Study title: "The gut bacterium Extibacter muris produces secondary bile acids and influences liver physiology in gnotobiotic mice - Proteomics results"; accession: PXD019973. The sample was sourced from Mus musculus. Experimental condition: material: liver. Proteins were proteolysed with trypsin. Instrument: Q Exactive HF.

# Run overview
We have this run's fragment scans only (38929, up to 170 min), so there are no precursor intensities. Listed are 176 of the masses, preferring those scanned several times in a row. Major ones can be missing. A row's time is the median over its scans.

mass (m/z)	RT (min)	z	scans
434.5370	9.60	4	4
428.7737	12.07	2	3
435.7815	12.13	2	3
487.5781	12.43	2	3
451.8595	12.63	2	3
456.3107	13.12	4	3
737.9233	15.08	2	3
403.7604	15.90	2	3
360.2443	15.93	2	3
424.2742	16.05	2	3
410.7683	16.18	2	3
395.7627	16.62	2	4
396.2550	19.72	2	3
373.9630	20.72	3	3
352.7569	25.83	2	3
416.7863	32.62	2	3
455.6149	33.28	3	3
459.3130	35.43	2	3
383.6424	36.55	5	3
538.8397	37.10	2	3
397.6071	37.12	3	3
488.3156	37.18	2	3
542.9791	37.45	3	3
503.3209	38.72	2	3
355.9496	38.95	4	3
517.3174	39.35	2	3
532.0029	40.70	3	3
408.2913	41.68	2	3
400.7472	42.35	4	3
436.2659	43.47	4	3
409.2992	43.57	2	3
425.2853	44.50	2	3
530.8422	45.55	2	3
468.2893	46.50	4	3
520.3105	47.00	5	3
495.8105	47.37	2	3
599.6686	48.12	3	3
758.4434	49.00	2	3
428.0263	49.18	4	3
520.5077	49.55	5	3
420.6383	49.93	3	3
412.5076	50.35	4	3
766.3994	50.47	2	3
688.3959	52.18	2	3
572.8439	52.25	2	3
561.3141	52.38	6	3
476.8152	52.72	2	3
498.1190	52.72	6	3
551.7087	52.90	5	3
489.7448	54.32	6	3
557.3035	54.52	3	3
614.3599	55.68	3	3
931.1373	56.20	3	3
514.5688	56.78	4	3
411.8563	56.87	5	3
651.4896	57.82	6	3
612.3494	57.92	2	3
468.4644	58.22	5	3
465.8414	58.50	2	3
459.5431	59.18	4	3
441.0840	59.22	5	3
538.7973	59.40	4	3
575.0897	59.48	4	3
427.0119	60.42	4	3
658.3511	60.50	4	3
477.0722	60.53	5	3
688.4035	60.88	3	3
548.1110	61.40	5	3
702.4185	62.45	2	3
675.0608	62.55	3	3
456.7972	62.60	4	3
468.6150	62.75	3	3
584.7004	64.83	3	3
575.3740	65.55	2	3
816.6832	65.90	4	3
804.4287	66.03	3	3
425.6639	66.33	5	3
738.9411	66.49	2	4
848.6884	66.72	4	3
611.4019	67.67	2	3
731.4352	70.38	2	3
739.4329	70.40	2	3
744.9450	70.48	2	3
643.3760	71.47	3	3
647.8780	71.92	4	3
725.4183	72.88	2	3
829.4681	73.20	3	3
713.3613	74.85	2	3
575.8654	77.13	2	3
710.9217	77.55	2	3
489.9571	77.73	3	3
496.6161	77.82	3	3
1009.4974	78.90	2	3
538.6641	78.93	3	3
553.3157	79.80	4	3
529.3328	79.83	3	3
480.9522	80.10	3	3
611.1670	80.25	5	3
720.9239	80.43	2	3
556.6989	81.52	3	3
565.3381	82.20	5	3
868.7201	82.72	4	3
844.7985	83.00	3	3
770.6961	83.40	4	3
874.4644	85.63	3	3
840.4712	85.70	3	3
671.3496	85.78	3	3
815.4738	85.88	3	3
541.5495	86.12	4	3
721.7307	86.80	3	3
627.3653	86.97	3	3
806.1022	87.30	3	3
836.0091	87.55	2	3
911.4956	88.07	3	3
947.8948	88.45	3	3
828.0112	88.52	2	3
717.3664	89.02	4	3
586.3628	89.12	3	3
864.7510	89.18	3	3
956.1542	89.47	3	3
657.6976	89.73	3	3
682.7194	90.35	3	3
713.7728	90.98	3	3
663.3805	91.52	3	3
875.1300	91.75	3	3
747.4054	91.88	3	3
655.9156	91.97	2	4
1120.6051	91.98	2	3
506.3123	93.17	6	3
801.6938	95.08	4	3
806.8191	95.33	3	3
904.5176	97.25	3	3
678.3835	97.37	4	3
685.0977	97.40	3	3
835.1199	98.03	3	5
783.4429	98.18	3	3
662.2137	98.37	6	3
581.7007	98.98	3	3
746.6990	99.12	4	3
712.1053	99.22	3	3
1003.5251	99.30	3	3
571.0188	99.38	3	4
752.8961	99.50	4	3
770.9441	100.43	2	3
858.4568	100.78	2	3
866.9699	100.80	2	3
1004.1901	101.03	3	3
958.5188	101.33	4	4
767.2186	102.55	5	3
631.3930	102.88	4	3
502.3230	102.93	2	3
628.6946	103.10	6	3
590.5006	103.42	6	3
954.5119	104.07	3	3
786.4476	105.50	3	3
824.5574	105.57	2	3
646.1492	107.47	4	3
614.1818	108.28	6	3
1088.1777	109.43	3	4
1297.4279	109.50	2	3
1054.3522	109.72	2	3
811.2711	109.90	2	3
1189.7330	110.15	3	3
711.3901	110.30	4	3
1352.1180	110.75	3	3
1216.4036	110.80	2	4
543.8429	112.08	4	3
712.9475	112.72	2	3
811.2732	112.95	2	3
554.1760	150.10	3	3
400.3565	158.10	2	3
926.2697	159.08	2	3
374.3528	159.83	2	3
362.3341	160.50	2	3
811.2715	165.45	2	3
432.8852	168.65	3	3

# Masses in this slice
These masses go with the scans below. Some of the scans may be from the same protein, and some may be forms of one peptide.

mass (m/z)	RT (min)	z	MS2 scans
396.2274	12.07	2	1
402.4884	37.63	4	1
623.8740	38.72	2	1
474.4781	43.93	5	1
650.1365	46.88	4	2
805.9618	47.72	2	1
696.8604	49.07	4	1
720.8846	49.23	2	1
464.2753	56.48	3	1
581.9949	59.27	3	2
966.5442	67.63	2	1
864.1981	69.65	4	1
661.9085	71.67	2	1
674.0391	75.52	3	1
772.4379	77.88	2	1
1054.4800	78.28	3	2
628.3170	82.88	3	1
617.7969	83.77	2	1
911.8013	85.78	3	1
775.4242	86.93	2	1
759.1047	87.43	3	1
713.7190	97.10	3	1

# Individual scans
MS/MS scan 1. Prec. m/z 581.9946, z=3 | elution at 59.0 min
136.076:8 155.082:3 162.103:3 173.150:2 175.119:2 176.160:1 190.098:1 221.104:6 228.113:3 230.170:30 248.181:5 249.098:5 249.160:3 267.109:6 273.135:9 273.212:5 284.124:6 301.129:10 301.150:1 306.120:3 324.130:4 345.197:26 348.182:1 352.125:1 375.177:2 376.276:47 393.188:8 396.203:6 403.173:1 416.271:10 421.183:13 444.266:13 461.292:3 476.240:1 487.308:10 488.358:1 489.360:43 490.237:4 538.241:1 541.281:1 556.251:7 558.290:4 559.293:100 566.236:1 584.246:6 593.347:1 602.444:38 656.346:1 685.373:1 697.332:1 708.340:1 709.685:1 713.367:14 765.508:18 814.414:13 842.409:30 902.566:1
Candidate: [+229.1629]-DVDPGEHYIIK[+229.1629] (99%)
Source protein: Arginase-1 (Arg1, Q61176)
Assignments:
136.076 8 imm Y
155.082 3 internal PG
162.103 3 ?
173.150 2 ?
175.119 2 ?
176.160 1 ?
190.098 1 ?
221.104 6 ?
228.113 3 ?
230.170 30 cleaved tag
248.181 5 ?
249.098 5 internal EH-H2O
249.160 3 ?
267.109 6 internal EH
273.135 9 internal HY-CO
273.212 5 ?
284.124 6 internal PGE
301.129 10 internal HY
301.150 1 ?
306.120 3 internal GEH-H2O
324.130 4 internal GEH
345.197 26 b1
348.182 1 ?
352.125 1 ?
375.177 2 ?
376.276 47 y1
393.188 8 ?
396.203 6 ?
403.173 1 ?
416.271 10 a2
421.183 13 internal PGEH
444.266 13 b2
461.292 3 ?
476.240 1 ?
487.308 10 ?
488.358 1 ?
489.360 43 y2
490.237 4 b7 2+
538.241 1 ?
541.281 1 b3-H2O
556.251 7 ?
558.290 4 ?
559.293 100 b3
566.236 1 ?
584.246 6 internal PGEHY
593.347 1 y8 2+
602.444 38 y3
656.346 1 b4
685.373 1 a5
697.332 1 internal PGEHYI
708.340 1 ?
709.685 1 ?
713.367 14 b5
765.508 18 y4
814.414 13 a6
842.409 30 b6
902.566 1 y5

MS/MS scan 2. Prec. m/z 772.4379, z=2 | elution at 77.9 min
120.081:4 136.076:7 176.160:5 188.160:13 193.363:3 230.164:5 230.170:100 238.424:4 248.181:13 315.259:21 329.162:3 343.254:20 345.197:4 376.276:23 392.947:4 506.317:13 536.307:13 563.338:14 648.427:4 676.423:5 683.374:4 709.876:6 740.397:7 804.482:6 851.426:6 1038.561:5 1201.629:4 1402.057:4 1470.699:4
Candidate: [+229.1629]-LYGIQGFC[+57.0215]K[+229.1629] (99%)
Source protein: GrpE protein homolog 1, mitochondrial (Grpel1, Q99LP6)
Assignments:
120.081 4 imm F
136.076 7 imm Y
176.160 5 ?
188.160 13 ?
193.363 3 ?
230.164 5 ?
230.170 100 cleaved tag
238.424 4 ?
248.181 13 ?
315.259 21 a1
329.162 3 ?
343.254 20 b1
345.197 4 ?
376.276 23 y1
392.947 4 ?
506.317 13 b2
536.307 13 y2
563.338 14 b3
648.427 4 a4
676.423 5 b4
683.374 4 y3
709.876 6 ?
740.397 7 y4
804.482 6 b5
851.426 6 y5-NH3
1038.561 5 y7
1201.629 4 y8
1402.057 4 ?
1470.699 4 ?

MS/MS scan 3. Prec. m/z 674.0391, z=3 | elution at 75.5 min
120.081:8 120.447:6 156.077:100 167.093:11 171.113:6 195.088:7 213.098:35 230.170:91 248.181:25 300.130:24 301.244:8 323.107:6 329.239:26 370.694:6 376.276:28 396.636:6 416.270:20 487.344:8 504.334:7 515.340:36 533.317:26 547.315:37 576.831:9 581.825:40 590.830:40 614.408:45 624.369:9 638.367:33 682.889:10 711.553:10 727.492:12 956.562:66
Candidate: [+229.1629]-VSVVLGGDHSLAVGSISGH (99%)
Source protein: Arginase-1 (Arg1, Q61176)
Assignments:
120.081 8 ?
120.447 6 ?
156.077 100 y1
167.093 11 ?
171.113 6 internal LG
195.088 7 y2-H2O
213.098 35 y2
230.170 91 cleaved tag
248.181 25 ?
300.130 24 y3
301.244 8 a1
323.107 6 ?
329.239 26 b1
370.694 6 ?
376.276 28 ?
396.636 6 ?
416.270 20 b2
487.344 8 a3
504.334 7 ?
515.340 36 b3
533.317 26 ?
547.315 37 b9 2+
576.831 9 ?
581.825 40 b10-H2O 2+
590.830 40 b10 2+
614.408 45 b4
624.369 9 ?
638.367 33 b11-H2O 2+
682.889 10 b12 2+
711.553 10 ?
727.492 12 b5
956.562 66 b8

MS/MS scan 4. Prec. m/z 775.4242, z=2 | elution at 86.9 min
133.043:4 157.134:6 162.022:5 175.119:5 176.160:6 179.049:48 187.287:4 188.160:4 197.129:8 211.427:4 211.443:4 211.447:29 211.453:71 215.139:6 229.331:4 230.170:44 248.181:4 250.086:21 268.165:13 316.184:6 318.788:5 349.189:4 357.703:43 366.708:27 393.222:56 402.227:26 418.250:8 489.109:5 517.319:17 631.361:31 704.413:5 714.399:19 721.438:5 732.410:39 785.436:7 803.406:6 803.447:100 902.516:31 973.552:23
Candidate: [+229.1629]-STVNTAVALTLAC[+57.0215] (99%)
Source protein: Arginase-1 (Arg1, Q61176)
Assignments:
133.043 4 imm C(cam)
157.134 6 ?
162.022 5 ?
175.119 5 ?
176.160 6 ?
179.049 48 y1
187.287 4 ?
188.160 4 ?
197.129 8 internal LT-H2O
211.427 4 ?
211.443 4 ?
211.447 29 ?
211.453 71 ?
215.139 6 internal LT
229.331 4 ?
230.170 44 cleaved tag
248.181 4 ?
250.086 21 y2
268.165 13 ?
316.184 6 ?
318.788 5 ?
349.189 4 ?
357.703 43 ?
366.708 27 ?
393.222 56 ?
402.227 26 ?
418.250 8 b2
489.109 5 ?
517.319 17 b3
631.361 31 b4
704.413 5 a5
714.399 19 b5-H2O
721.438 5 ?
732.410 39 b5
785.436 7 b6-H2O
803.406 6 ?
803.447 100 b6
902.516 31 b7
973.552 23 b8

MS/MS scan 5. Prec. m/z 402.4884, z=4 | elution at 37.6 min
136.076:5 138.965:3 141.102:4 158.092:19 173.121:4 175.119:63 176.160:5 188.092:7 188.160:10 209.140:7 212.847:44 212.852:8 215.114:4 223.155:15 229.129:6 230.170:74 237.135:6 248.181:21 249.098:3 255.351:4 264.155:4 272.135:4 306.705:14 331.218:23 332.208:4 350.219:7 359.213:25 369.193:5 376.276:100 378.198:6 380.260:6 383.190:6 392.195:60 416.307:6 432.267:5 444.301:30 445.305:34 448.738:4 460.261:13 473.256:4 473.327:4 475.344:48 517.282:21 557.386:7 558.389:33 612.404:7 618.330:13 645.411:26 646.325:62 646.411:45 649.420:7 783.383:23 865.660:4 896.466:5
Candidate: [+229.1629]-ETGEHLVHVK[+229.1629] (99%)
Source protein: Filamin-A (Flna, Q8BTM8)
Assignments:
136.076 5 ?
138.965 3 ?
141.102 4 ?
158.092 19 ?
173.121 4 ?
175.119 63 ?
176.160 5 ?
188.092 7 ?
188.160 10 ?
209.140 7 internal VH-CO
212.847 44 ?
212.852 8 ?
215.114 4 ?
223.155 15 ?
229.129 6 ?
230.170 74 cleaved tag
237.135 6 internal VH
248.181 21 ?
249.098 3 ?
255.351 4 ?
264.155 4 ?
272.135 4 ?
306.705 14 y3 2+
331.218 23 a1
332.208 4 ?
350.219 7 internal HLV
359.213 25 b1
369.193 5 ?
376.276 100 y1
378.198 6 ?
380.260 6 ?
383.190 6 b5-H2O 2+
392.195 60 b5 2+
416.307 6 ?
432.267 5 a2
444.301 30 ?
445.305 34 ?
448.738 4 b6 2+
460.261 13 b2
473.256 4 ?
473.327 4 ?
475.344 48 y2
517.282 21 b3
557.386 7 ?
558.389 33 ?
612.404 7 y3
618.330 13 a4
645.411 26 ?
646.325 62 b4
646.411 45 ?
649.420 7 ?
783.383 23 b5
865.660 4 ?
896.466 5 b6

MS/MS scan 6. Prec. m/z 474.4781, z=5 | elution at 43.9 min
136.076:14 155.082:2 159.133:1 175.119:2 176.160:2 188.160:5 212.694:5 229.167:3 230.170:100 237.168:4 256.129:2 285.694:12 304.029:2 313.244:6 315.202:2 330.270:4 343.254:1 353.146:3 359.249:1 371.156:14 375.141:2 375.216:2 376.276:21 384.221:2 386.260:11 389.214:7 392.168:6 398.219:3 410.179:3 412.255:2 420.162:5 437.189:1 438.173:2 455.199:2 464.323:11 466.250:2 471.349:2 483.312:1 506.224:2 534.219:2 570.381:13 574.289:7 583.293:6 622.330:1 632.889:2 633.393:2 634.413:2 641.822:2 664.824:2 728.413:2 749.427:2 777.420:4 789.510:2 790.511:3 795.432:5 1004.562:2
Candidate: EGNHK[+229.1629]PGTDYLK[+229.1629]PPK[+229.1629] (99%)
Source protein: Arginase-1 (Arg1, Q61176)
Assignments:
136.076 14 imm Y
155.082 2 ?
159.133 1 ?
175.119 2 ?
176.160 2 ?
188.160 5 ?
212.694 5 ?
229.167 3 ?
230.170 100 cleaved tag
237.168 4 y2 2+
256.129 2 internal PGT
285.694 12 y3 2+
304.029 2 ?
313.244 6 ?
315.202 2 ?
330.270 4 ?
343.254 1 ?
353.146 3 ?
359.249 1 y1-NH3
371.156 14 internal PGTD
375.141 2 ?
375.216 2 ?
376.276 21 y1
384.221 2 ?
386.260 11 ?
389.214 7 b5-H2O 2+
392.168 6 ?
398.219 3 b5 2+
410.179 3 a4
412.255 2 ?
420.162 5 b4-H2O
437.189 1 ?
438.173 2 b4
455.199 2 ?
464.323 11 y4 2+
466.250 2 b7-H2O 2+
471.349 2 ?
483.312 1 ?
506.224 2 ?
534.219 2 internal PGTDY
570.381 13 y3
574.289 7 b9-H2O 2+
583.293 6 b9 2+
622.330 1 ?
632.889 2 ?
633.393 2 ?
634.413 2 internal YLK[+229.1629]
641.822 2 ?
664.824 2 b10 2+
728.413 2 ?
749.427 2 ?
777.420 4 b5-H2O
789.510 2 ?
790.511 3 ?
795.432 5 b5
1004.562 2 ?

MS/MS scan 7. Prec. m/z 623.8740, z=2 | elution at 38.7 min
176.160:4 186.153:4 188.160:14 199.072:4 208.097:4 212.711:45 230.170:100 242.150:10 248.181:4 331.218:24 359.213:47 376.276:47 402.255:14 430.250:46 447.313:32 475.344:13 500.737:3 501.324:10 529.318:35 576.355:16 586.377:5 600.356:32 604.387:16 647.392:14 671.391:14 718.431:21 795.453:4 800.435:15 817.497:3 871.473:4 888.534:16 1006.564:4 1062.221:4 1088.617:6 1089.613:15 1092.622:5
Candidate: [+229.1629]-EAVAAEAK[+229.1629] (99%)
Source protein: High mobility group nucleosome-binding domain-containing protein 5 (Hmgn5, Q9JL35)
Assignments:
176.160 4 ?
186.153 4 ?
188.160 14 ?
199.072 4 ?
208.097 4 ?
212.711 45 ?
230.170 100 cleaved tag
242.150 10 internal AVA
248.181 4 ?
331.218 24 a1
359.213 47 b1
376.276 47 y1
402.255 14 a2
430.250 46 b2
447.313 32 y2
475.344 13 ?
500.737 3 ?
501.324 10 a3
529.318 35 b3
576.355 16 y3
586.377 5 ?
600.356 32 b4
604.387 16 ?
647.392 14 y4
671.391 14 b5
718.431 21 y5
795.453 4 ?
800.435 15 b6
817.497 3 y6
871.473 4 b7
888.534 16 y7
1006.564 4 ?
1062.221 4 ?
1088.617 6 ?
1089.613 15 ?
1092.622 5 ?

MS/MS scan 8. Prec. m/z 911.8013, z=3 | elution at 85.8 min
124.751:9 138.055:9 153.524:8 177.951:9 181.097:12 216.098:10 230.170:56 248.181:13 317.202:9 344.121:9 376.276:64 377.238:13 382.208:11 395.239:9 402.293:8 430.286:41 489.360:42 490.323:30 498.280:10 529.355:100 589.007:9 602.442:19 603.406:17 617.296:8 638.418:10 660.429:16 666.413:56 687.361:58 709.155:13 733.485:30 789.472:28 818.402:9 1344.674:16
Candidate: [+229.1629]-FIIGESQAGEQPTQTVMPGQVMR (90%)
Source protein: Gephyrin (Gphn, Q8BUV3)
Assignments:
124.751 9 ?
138.055 9 ?
153.524 8 ?
177.951 9 ?
181.097 12 ?
216.098 10 ?
230.170 56 cleaved tag
248.181 13 ?
317.202 9 ?
344.121 9 ?
376.276 64 ?
377.238 13 b1
382.208 11 internal PGQV
395.239 9 ?
402.293 8 ?
430.286 41 ?
489.360 42 ?
490.323 30 b2
498.280 10 ?
529.355 100 ?
589.007 9 ?
602.442 19 ?
603.406 17 b3
617.296 8 ?
638.418 10 ?
660.429 16 b4
666.413 56 ?
687.361 58 y6
709.155 13 ?
733.485 30 ?
789.472 28 b5
818.402 9 y7
1344.674 16 y12

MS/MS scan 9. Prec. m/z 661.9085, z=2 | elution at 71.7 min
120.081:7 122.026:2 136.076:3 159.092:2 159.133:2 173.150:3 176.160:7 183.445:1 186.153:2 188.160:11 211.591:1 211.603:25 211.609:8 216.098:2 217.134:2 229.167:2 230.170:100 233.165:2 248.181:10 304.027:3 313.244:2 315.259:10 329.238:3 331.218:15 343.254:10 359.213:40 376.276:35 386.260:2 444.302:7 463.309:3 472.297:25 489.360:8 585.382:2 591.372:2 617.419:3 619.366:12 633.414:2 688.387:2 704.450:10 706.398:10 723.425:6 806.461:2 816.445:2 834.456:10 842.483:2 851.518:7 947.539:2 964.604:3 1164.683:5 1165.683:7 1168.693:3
Candidate: [+229.1629]-ELFSQIK[+229.1629] (99%)
Source protein: Thiol S-methyltransferase TMT1B (Tmt1b, Q9DD20)
Assignments:
120.081 7 imm F
122.026 2 ?
136.076 3 ?
159.092 2 ?
159.133 2 ?
173.150 3 ?
176.160 7 ?
183.445 1 ?
186.153 2 ?
188.160 11 ?
211.591 1 ?
211.603 25 ?
211.609 8 ?
216.098 2 internal SQ
217.134 2 ?
229.167 2 ?
230.170 100 cleaved tag
233.165 2 ?
248.181 10 ?
304.027 3 ?
313.244 2 ?
315.259 10 ?
329.238 3 ?
331.218 15 a1
343.254 10 ?
359.213 40 b1
376.276 35 y1
386.260 2 ?
444.302 7 a2
463.309 3 ?
472.297 25 b2
489.360 8 y2
585.382 2 ?
591.372 2 a3
617.419 3 y3
619.366 12 b3
633.414 2 ?
688.387 2 b4-H2O
704.450 10 y4
706.398 10 b4
723.425 6 ?
806.461 2 a5
816.445 2 b5-H2O
834.456 10 b5
842.483 2 ?
851.518 7 y5
947.539 2 b6
964.604 3 y6
1164.683 5 ?
1165.683 7 ?
1168.693 3 ?

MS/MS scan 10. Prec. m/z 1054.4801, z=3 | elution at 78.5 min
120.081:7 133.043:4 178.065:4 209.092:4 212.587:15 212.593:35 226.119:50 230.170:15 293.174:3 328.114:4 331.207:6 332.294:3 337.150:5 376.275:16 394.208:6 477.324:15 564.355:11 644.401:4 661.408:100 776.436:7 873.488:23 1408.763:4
Candidate: [+229.1629]-M[+15.9949]HPEVDGEDVPGQM[+15.9949]GSSGC[+57.0215]GPDTSPK[+229.1629] (55%); else other (45%)
Source protein: Bromodomain and WD repeat-containing protein 1 (Brwd1, Q921C3), if the peptide is right
Assignments:
120.081 7 ?
133.043 4 imm C(cam)
178.065 4 ?
209.092 4 ?
212.587 15 ?
212.593 35 ?
226.119 50 ?
230.170 15 cleaved tag
293.174 3 ?
328.114 4 ?
331.207 6 y4 2+
332.294 3 ?
337.150 5 ?
376.275 16 y1
394.208 6 ?
477.324 15 ?
564.355 11 ?
644.401 4 ?
661.408 100 y4
776.436 7 y5
873.488 23 y6
1408.763 4 ?

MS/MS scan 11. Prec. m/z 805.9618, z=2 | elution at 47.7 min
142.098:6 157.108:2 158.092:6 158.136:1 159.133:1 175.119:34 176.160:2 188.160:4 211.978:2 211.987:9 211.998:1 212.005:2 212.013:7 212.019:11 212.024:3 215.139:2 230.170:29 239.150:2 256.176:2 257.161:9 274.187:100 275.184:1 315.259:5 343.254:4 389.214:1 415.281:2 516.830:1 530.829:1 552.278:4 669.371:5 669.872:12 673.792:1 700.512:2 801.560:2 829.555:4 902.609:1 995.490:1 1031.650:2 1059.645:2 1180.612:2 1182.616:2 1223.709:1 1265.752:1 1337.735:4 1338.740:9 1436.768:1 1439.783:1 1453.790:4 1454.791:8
Candidate: [+229.1629]-LK[+229.1629]ETEYDVR (99%)
Source protein: Arginase-1 (Arg1, Q61176)
Assignments:
142.098 6 ?
157.108 2 y1-H2O
158.092 6 y1-NH3
158.136 1 ?
159.133 1 ?
175.119 34 y1
176.160 2 ?
188.160 4 ?
211.978 2 ?
211.987 9 ?
211.998 1 ?
212.005 2 ?
212.013 7 ?
212.019 11 ?
212.024 3 ?
215.139 2 ?
230.170 29 cleaved tag
239.150 2 ?
256.176 2 y2-H2O
257.161 9 y2-NH3
274.187 100 y2
275.184 1 ?
315.259 5 a1
343.254 4 b1
389.214 1 y3
415.281 2 ?
516.830 1 ?
530.829 1 ?
552.278 4 y4
669.371 5 b7 2+
669.872 12 ?
673.792 1 ?
700.512 2 b2
801.560 2 a3
829.555 4 b3
902.609 1 ?
995.490 1 ?
1031.650 2 a5
1059.645 2 b5
1180.612 2 ?
1182.616 2 ?
1223.709 1 ?
1265.752 1 ?
1337.735 4 b7
1338.740 9 ?
1436.768 1 ?
1439.783 1 ?
1453.790 4 ?
1454.791 8 ?

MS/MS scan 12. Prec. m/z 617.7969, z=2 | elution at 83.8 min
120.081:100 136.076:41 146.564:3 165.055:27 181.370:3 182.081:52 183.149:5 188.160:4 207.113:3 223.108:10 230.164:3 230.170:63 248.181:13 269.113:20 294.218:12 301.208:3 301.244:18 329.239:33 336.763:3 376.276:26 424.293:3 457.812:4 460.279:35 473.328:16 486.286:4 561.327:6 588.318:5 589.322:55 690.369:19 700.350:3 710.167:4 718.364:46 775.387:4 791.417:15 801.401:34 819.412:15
Candidate: [+229.1629]-VMEETFSY (99%)
Source protein: Arginase-1 (Arg1, Q61176)
Assignments:
120.081 100 imm F
136.076 41 imm Y
146.564 3 ?
165.055 27 ?
181.370 3 ?
182.081 52 y1
183.149 5 ?
188.160 4 ?
207.113 3 ?
223.108 10 ?
230.164 3 ?
230.170 63 cleaved tag
248.181 13 ?
269.113 20 y2
294.218 12 ?
301.208 3 ?
301.244 18 a1
329.239 33 b1
336.763 3 ?
376.276 26 ?
424.293 3 ?
457.812 4 ?
460.279 35 b2
473.328 16 ?
486.286 4 ?
561.327 6 a3
588.318 5 ?
589.322 55 b3
690.369 19 a4
700.350 3 b4-H2O
710.167 4 ?
718.364 46 b4
775.387 4 ?
791.417 15 a5
801.401 34 b5-H2O
819.412 15 b5

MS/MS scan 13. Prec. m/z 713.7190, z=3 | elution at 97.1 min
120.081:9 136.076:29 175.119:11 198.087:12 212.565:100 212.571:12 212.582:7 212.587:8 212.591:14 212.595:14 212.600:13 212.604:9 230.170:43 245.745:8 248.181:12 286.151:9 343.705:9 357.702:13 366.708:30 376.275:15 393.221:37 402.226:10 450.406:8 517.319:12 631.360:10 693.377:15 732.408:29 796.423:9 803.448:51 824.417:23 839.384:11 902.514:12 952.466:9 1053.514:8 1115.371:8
Against scan 4, this peptide measures about 589.30 Da heavier. The peaks in common include that scan's b3, b4, b5, b6 and b7. Moved by the same mass: scan 4's y2 to 839.384 (y7 here).
Candidate: [+229.1629]-STVNTAVALTLAC[+57.0215]FGTQR (99%)
Source protein: Arginase-1 (Arg1, Q61176)
Assignments:
120.081 9 imm F
136.076 29 ?
175.119 11 y1
198.087 12 ?
212.565 100 ?
212.571 12 ?
212.582 7 ?
212.587 8 ?
212.591 14 ?
212.595 14 ?
212.600 13 ?
212.604 9 ?
230.170 43 cleaved tag
245.745 8 ?
248.181 12 ?
286.151 9 y2-NH3
343.705 9 ?
357.702 13 ?
366.708 30 ?
376.275 15 ?
393.221 37 ?
402.226 10 ?
450.406 8 ?
517.319 12 b3
631.360 10 b4
693.377 15 ?
732.408 29 b5
796.423 9 ?
803.448 51 b6
824.417 23 ?
839.384 11 y7
902.514 12 b7
952.466 9 y8
1053.514 8 y9
1115.371 8 ?

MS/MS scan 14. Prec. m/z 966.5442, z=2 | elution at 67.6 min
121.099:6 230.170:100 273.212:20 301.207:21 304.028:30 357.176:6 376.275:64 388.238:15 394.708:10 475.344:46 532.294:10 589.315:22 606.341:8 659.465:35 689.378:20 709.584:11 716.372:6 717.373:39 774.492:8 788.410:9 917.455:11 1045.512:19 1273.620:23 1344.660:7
Candidate: [+229.1629]-ASSGGQAEQLDALVK[+229.1629] (99%)
Source protein: Glutaredoxin-related protein 5, mitochondrial (Glrx5, Q80Y14)
Assignments:
121.099 6 ?
230.170 100 cleaved tag
273.212 20 a1
301.207 21 b1
304.028 30 ?
357.176 6 internal QLD
376.275 64 y1
388.238 15 b2
394.708 10 ?
475.344 46 y2
532.294 10 b4
589.315 22 b5
606.341 8 ?
659.465 35 y4
689.378 20 a6
709.584 11 ?
716.372 6 ?
717.373 39 b6
774.492 8 y5
788.410 9 b7
917.455 11 b8
1045.512 19 b9
1273.620 23 b11
1344.660 7 b12

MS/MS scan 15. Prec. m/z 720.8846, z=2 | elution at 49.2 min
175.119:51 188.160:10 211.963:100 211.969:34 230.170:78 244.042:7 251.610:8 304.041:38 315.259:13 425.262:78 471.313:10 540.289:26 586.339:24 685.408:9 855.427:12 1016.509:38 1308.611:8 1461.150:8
Candidate: [+229.1629]-LQDVTDDHIR (99%)
Source protein: Flavin reductase (NADPH) (Blvrb, Q923D2)
Assignments:
175.119 51 y1
188.160 10 ?
211.963 100 ?
211.969 34 ?
230.170 78 cleaved tag
244.042 7 ?
251.610 8 ?
304.041 38 ?
315.259 13 a1
425.262 78 y3
471.313 10 b2
540.289 26 y4
586.339 24 b3
685.408 9 b4
855.427 12 y7
1016.509 38 b7
1308.611 8 ?
1461.150 8 ?

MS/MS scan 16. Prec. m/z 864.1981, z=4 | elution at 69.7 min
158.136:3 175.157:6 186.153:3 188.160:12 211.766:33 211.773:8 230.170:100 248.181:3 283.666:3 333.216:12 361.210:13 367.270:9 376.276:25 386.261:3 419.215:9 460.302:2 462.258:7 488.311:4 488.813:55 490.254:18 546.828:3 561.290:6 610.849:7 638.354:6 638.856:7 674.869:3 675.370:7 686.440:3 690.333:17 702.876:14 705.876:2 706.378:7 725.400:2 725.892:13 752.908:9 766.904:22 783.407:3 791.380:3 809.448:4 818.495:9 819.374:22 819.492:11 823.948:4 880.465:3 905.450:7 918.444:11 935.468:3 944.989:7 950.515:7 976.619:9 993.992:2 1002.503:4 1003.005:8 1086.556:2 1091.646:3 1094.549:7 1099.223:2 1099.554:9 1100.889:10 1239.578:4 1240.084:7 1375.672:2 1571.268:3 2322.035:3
Candidate: [+229.1629]-MEAEEVK[+229.1629]EQINEDTEEDGGEK[+229.1629]K[+229.1629] (99%)
Source protein: High mobility group nucleosome-binding domain-containing protein 5 (Hmgn5, Q9JL35)
Assignments:
158.136 3 ?
175.157 6 ?
186.153 3 ?
188.160 12 ?
211.766 33 ?
211.773 8 ?
230.170 100 cleaved tag
248.181 3 ?
283.666 3 ?
333.216 12 a1
361.210 13 b1
367.270 9 y2 2+
376.276 25 y1
386.261 3 ?
419.215 9 ?
460.302 2 y4 2+
462.258 7 a2
488.311 4 ?
488.813 55 y5 2+
490.254 18 b2
546.828 3 ?
561.290 6 b3
610.849 7 y7 2+
638.354 6 b7 2+
638.856 7 b7 2+ 13C
674.869 3 ?
675.370 7 y8 2+
686.440 3 ?
690.333 17 b4
702.876 14 b8 2+
705.876 2 ?
706.378 7 ?
725.400 2 ?
725.892 13 y9 2+
752.908 9 ?
766.904 22 b9 2+
783.407 3 y10 2+
791.380 3 a5
809.448 4 ?
818.495 9 ?
819.374 22 b5
819.492 11 ?
823.948 4 ?
880.465 3 b11 2+
905.450 7 ?
918.444 11 b6
935.468 3 ?
944.989 7 b12 2+
950.515 7 ?
976.619 9 y5
993.992 2 b13-NH3 2+
1002.503 4 b13 2+
1003.005 8 b13 2+ 13C
1086.556 2 ?
1091.646 3 y6
1094.549 7 ?
1099.223 2 ?
1099.554 9 ?
1100.889 10 ?
1239.578 4 b17 2+
1240.084 7 b17 2+ 13C
1375.672 2 ?
1571.268 3 ?
2322.035 3 ?

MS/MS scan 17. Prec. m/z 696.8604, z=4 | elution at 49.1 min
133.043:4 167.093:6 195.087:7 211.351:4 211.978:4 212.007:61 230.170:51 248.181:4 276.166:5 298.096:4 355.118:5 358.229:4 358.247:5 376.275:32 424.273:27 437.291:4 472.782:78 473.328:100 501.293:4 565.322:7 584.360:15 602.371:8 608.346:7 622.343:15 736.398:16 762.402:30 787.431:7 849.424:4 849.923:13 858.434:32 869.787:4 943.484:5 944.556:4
Candidate: [+229.1629]-QK[+229.1629]NN[+0.9840]GQNLDEDLGHC[+57.0215]EPK[+229.1629] (95%)
Source protein: GrpE protein homolog 1, mitochondrial (Grpel1, Q99LP6)
Assignments:
133.043 4 imm C(cam)
167.093 6 internal GH-CO
195.087 7 internal GH
211.351 4 ?
211.978 4 ?
212.007 61 ?
230.170 51 cleaved tag
248.181 4 ?
276.166 5 ?
298.096 4 internal HC[+57.0215]
355.118 5 internal GHC[+57.0215]
358.229 4 b1
358.247 5 b2 2+
376.275 32 y1
424.273 27 ?
437.291 4 ?
472.782 78 b4 2+
473.328 100 y2
501.293 4 b5 2+
565.322 7 b6 2+
584.360 15 y3-H2O
602.371 8 y3
608.346 7 ?
622.343 15 b7 2+
736.398 16 b9 2+
762.402 30 y4
787.431 7 ?
849.424 4 b11-H2O 2+
849.923 13 b11-NH3 2+
858.434 32 b11 2+
869.787 4 ?
943.484 5 b13 2+
944.556 4 b4

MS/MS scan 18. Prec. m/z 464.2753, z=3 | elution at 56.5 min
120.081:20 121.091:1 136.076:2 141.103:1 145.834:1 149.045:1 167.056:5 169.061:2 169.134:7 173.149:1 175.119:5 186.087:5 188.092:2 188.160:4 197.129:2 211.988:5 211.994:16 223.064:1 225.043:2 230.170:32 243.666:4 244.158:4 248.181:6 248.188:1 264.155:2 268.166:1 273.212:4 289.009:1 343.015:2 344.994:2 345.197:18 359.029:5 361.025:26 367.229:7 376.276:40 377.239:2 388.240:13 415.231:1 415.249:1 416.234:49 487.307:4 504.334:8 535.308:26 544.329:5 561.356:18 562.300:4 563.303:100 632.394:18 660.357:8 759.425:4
Candidate: [+229.1629]-DAFPVAGQK[+229.1629] (99%)
Source protein: UV excision repair protein RAD23 homolog B (Rad23b, P54728) (or a close relative)
Assignments:
120.081 20 imm F
121.091 1 ?
136.076 2 ?
141.103 1 ?
145.834 1 ?
149.045 1 ?
167.056 5 ?
169.061 2 ?
169.134 7 internal PV-CO
173.149 1 ?
175.119 5 ?
186.087 5 internal GQ
188.092 2 ?
188.160 4 ?
197.129 2 internal PV
211.988 5 ?
211.994 16 ?
223.064 1 ?
225.043 2 ?
230.170 32 cleaved tag
243.666 4 ?
244.158 4 y2-NH3 2+
248.181 6 ?
248.188 1 ?
264.155 2 ?
268.166 1 internal PVA
273.212 4 ?
289.009 1 ?
343.015 2 ?
344.994 2 ?
345.197 18 b1
359.029 5 ?
361.025 26 ?
367.229 7 ?
376.276 40 y1
377.239 2 ?
388.240 13 a2
415.231 1 internal AFPV
415.249 1 ?
416.234 49 b2
487.307 4 y2-NH3
504.334 8 y2
535.308 26 a3
544.329 5 y3-NH3
561.356 18 y3
562.300 4 ?
563.303 100 b3
632.394 18 y4
660.357 8 b4
759.425 4 b5

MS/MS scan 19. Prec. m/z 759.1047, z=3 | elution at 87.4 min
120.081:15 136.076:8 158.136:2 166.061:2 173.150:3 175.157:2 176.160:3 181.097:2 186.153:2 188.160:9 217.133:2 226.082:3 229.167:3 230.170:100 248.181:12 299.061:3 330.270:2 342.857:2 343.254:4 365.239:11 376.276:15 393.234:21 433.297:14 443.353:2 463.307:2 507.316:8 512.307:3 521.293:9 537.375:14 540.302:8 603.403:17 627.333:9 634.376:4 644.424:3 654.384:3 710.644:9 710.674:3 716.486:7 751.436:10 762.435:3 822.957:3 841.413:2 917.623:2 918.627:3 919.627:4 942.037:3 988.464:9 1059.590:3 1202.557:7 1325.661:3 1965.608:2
Candidate: [+229.1629]-YFSMTEVDK[+229.1629]LGIGK[+229.1629] (99%)
Source protein: Arginase-1 (Arg1, Q61176)
Assignments:
120.081 15 imm F
136.076 8 imm Y
158.136 2 ?
166.061 2 ?
173.150 3 ?
175.157 2 ?
176.160 3 ?
181.097 2 ?
186.153 2 ?
188.160 9 ?
217.133 2 ?
226.082 3 ?
229.167 3 ?
230.170 100 cleaved tag
248.181 12 ?
299.061 3 ?
330.270 2 ?
342.857 2 ?
343.254 4 ?
365.239 11 a1
376.276 15 y1
393.234 21 b1
433.297 14 y2
443.353 2 ?
463.307 2 ?
507.316 8 ?
512.307 3 a2
521.293 9 ?
537.375 14 y6 2+
540.302 8 b2
603.403 17 y4
627.333 9 b3
634.376 4 ?
644.424 3 y8 2+
654.384 3 ?
710.644 9 ?
710.674 3 ?
716.486 7 y5
751.436 10 ?
762.435 3 ?
822.957 3 ?
841.413 2 b5-H2O
917.623 2 ?
918.627 3 ?
919.627 4 ?
942.037 3 y13 2+
988.464 9 b6
1059.590 3 ?
1202.557 7 b8
1325.661 3 ?
1965.608 2 ?

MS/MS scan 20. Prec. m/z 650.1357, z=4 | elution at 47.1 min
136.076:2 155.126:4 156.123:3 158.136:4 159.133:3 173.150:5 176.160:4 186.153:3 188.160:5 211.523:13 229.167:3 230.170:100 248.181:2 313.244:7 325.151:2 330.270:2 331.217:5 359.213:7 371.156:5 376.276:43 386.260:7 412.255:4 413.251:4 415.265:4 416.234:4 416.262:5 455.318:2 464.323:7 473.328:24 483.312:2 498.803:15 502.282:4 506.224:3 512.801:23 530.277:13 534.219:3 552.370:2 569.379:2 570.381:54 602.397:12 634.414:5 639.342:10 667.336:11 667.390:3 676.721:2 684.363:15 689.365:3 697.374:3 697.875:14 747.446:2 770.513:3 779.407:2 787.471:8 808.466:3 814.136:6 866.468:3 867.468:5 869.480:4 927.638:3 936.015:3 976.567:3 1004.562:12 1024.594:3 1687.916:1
Against scan 6, the neutral mass is about 229.16 Da heavier. The peaks in common include scan 6's y1, y3 and y4 2+. Moved by the same mass, divided by the ion's charge: scan 6's b4 to 667.336, b5 to 1024.594, b5 2+ to 512.801, b9 2+ to 697.875, b10 2+ to 779.407.
Candidate: [+229.1629]-EGNHK[+229.1629]PGTDYLK[+229.1629]PPK[+229.1629] (99%)
Source protein: Arginase-1 (Arg1, Q61176)
Assignments:
136.076 2 imm Y
155.126 4 ?
156.123 3 ?
158.136 4 ?
159.133 3 ?
173.150 5 ?
176.160 4 ?
186.153 3 ?
188.160 5 ?
211.523 13 ?
229.167 3 ?
230.170 100 cleaved tag
248.181 2 ?
313.244 7 ?
325.151 2 ?
330.270 2 ?
331.217 5 a1
359.213 7 b1
371.156 5 internal PGTD
376.276 43 y1
386.260 7 ?
412.255 4 ?
413.251 4 ?
415.265 4 ?
416.234 4 b2
416.262 5 ?
455.318 2 y2-H2O
464.323 7 y4 2+
473.328 24 y2
483.312 2 ?
498.803 15 ?
502.282 4 a3
506.224 3 ?
512.801 23 b5 2+
530.277 13 b3
534.219 3 internal PGTDY
552.370 2 y3-H2O
569.379 2 ?
570.381 54 y3
602.397 12 y6 2+
634.414 5 internal YLK[+229.1629]
639.342 10 a4
667.336 11 b4
667.390 3 ?
676.721 2 b12 3+
684.363 15 ?
689.365 3 b9-NH3 2+
697.374 3 ?
697.875 14 b9 2+
747.446 2 ?
770.513 3 ?
779.407 2 b10 2+
787.471 8 y10 2+
808.466 3 ?
814.136 6 ?
866.468 3 ?
867.468 5 ?
869.480 4 ?
927.638 3 y4
936.015 3 ?
976.567 3 ?
1004.562 12 ?
1024.594 3 b5
1687.916 1 ?

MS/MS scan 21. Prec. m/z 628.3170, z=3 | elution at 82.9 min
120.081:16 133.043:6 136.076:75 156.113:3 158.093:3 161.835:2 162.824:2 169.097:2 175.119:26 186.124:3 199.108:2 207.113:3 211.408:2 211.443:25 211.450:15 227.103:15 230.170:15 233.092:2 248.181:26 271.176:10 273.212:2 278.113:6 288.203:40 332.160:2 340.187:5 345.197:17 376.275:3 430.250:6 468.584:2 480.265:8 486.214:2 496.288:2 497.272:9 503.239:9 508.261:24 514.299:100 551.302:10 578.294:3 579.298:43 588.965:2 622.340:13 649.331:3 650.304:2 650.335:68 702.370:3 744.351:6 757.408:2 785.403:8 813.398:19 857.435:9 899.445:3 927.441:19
Candidate: [+229.1629]-DYAAYNVLDDPELR (99%)
Source protein: Glutaredoxin-related protein 5, mitochondrial (Glrx5, Q80Y14)
Assignments:
120.081 16 ?
133.043 6 ?
136.076 75 imm Y
156.113 3 ?
158.093 3 y1-NH3
161.835 2 ?
162.824 2 ?
169.097 2 ?
175.119 26 y1
186.124 3 ?
199.108 2 internal PE-CO
207.113 3 ?
211.408 2 ?
211.443 25 ?
211.450 15 ?
227.103 15 internal PE
230.170 15 cleaved tag
233.092 2 ?
248.181 26 ?
271.176 10 y2-NH3
273.212 2 ?
278.113 6 internal YN
288.203 40 y2
332.160 2 ?
340.187 5 internal PEL
345.197 17 b1
376.275 3 ?
430.250 6 ?
468.584 2 ?
480.265 8 a2
486.214 2 ?
496.288 2 y4-H2O
497.272 9 y4-NH3
503.239 9 ?
508.261 24 b2
514.299 100 y4
551.302 10 a3
578.294 3 ?
579.298 43 b3
588.965 2 ?
622.340 13 a4
649.331 3 ?
650.304 2 ?
650.335 68 b4
702.370 3 ?
744.351 6 y6
757.408 2 ?
785.403 8 a5
813.398 19 b5
857.435 9 y7
899.445 3 a6
927.441 19 b6

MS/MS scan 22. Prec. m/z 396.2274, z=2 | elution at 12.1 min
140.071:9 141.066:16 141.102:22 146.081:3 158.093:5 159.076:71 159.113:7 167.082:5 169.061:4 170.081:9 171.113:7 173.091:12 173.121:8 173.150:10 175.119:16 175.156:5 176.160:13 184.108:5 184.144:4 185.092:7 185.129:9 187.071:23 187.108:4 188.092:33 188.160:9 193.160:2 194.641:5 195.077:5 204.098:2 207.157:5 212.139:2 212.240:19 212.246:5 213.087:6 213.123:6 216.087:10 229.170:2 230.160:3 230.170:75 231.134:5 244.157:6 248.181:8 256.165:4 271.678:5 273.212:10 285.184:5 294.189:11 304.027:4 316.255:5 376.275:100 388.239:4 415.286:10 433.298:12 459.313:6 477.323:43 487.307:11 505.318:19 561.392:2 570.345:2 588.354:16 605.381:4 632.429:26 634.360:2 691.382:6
Candidate: none found

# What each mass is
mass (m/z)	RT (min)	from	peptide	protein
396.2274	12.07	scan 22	not assigned	-
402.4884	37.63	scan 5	[+229.1629]-ETGEHLVHVK[+229.1629]	Flna
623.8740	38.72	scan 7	[+229.1629]-EAVAAEAK[+229.1629]	Hmgn5
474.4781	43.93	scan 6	EGNHK[+229.1629]PGTDYLK[+229.1629]PPK[+229.1629]	Arg1
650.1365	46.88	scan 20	[+229.1629]-EGNHK[+229.1629]PGTDYLK[+229.1629]PPK[+229.1629]	Arg1
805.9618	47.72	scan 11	[+229.1629]-LK[+229.1629]ETEYDVR	Arg1
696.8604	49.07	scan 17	[+229.1629]-QK[+229.1629]NN[+0.9840]GQNLDEDLGHC[+57.0215]EPK[+229.1629]	Grpel1
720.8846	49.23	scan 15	[+229.1629]-LQDVTDDHIR	Blvrb
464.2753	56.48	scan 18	[+229.1629]-DAFPVAGQK[+229.1629]	Rad23b (or a close relative)
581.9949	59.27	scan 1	[+229.1629]-DVDPGEHYIIK[+229.1629]	Arg1
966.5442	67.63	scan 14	[+229.1629]-ASSGGQAEQLDALVK[+229.1629]	Glrx5
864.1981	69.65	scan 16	[+229.1629]-MEAEEVK[+229.1629]EQINEDTEEDGGEK[+229.1629]K[+229.1629]	Hmgn5
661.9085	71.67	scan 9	[+229.1629]-ELFSQIK[+229.1629]	Tmt1b
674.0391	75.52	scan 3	[+229.1629]-VSVVLGGDHSLAVGSISGH	Arg1
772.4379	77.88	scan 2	[+229.1629]-LYGIQGFC[+57.0215]K[+229.1629]	Grpel1
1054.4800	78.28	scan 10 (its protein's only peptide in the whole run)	[+229.1629]-M[+15.9949]HPEVDGEDVPGQM[+15.9949]GSSGC[+57.0215]GPDTSPK[+229.1629] (uncertain)	Brwd1, if the peptide is right (rests on one peptide)
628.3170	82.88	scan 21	[+229.1629]-DYAAYNVLDDPELR	Glrx5
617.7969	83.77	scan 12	[+229.1629]-VMEETFSY	Arg1
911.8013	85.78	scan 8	[+229.1629]-FIIGESQAGEQPTQTVMPGQVMR	Gphn
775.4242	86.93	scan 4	[+229.1629]-STVNTAVALTLAC[+57.0215]	Arg1
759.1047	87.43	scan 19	[+229.1629]-YFSMTEVDK[+229.1629]LGIGK[+229.1629]	Arg1
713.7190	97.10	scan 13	[+229.1629]-STVNTAVALTLAC[+57.0215]FGTQR	Arg1

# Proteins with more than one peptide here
- Scans 1, 3, 4, 6, 11, 12, 13, 19 and 20: 8 peptides of Arginase-1 (Arg1, Q61176). These scans cover residues 40-48, 93-111, 181-191, 197-218 and 291-323 of its 323 residues.
- Scans 2 and 17: 2 peptides of GrpE protein homolog 1, mitochondrial (Grpel1, Q99LP6). These scans cover residues 33-50 and 101-109 of its 217 residues.
- Scans 7 and 16: 2 peptides of High mobility group nucleosome-binding domain-containing protein 5 (Hmgn5, Q9JL35). These scans cover residues 92-121 of its 406 residues.
- Scans 14 and 21: 2 peptides of Glutaredoxin-related protein 5, mitochondrial (Glrx5, Q80Y14). These scans cover residues 32-46 and 80-93 of its 152 residues.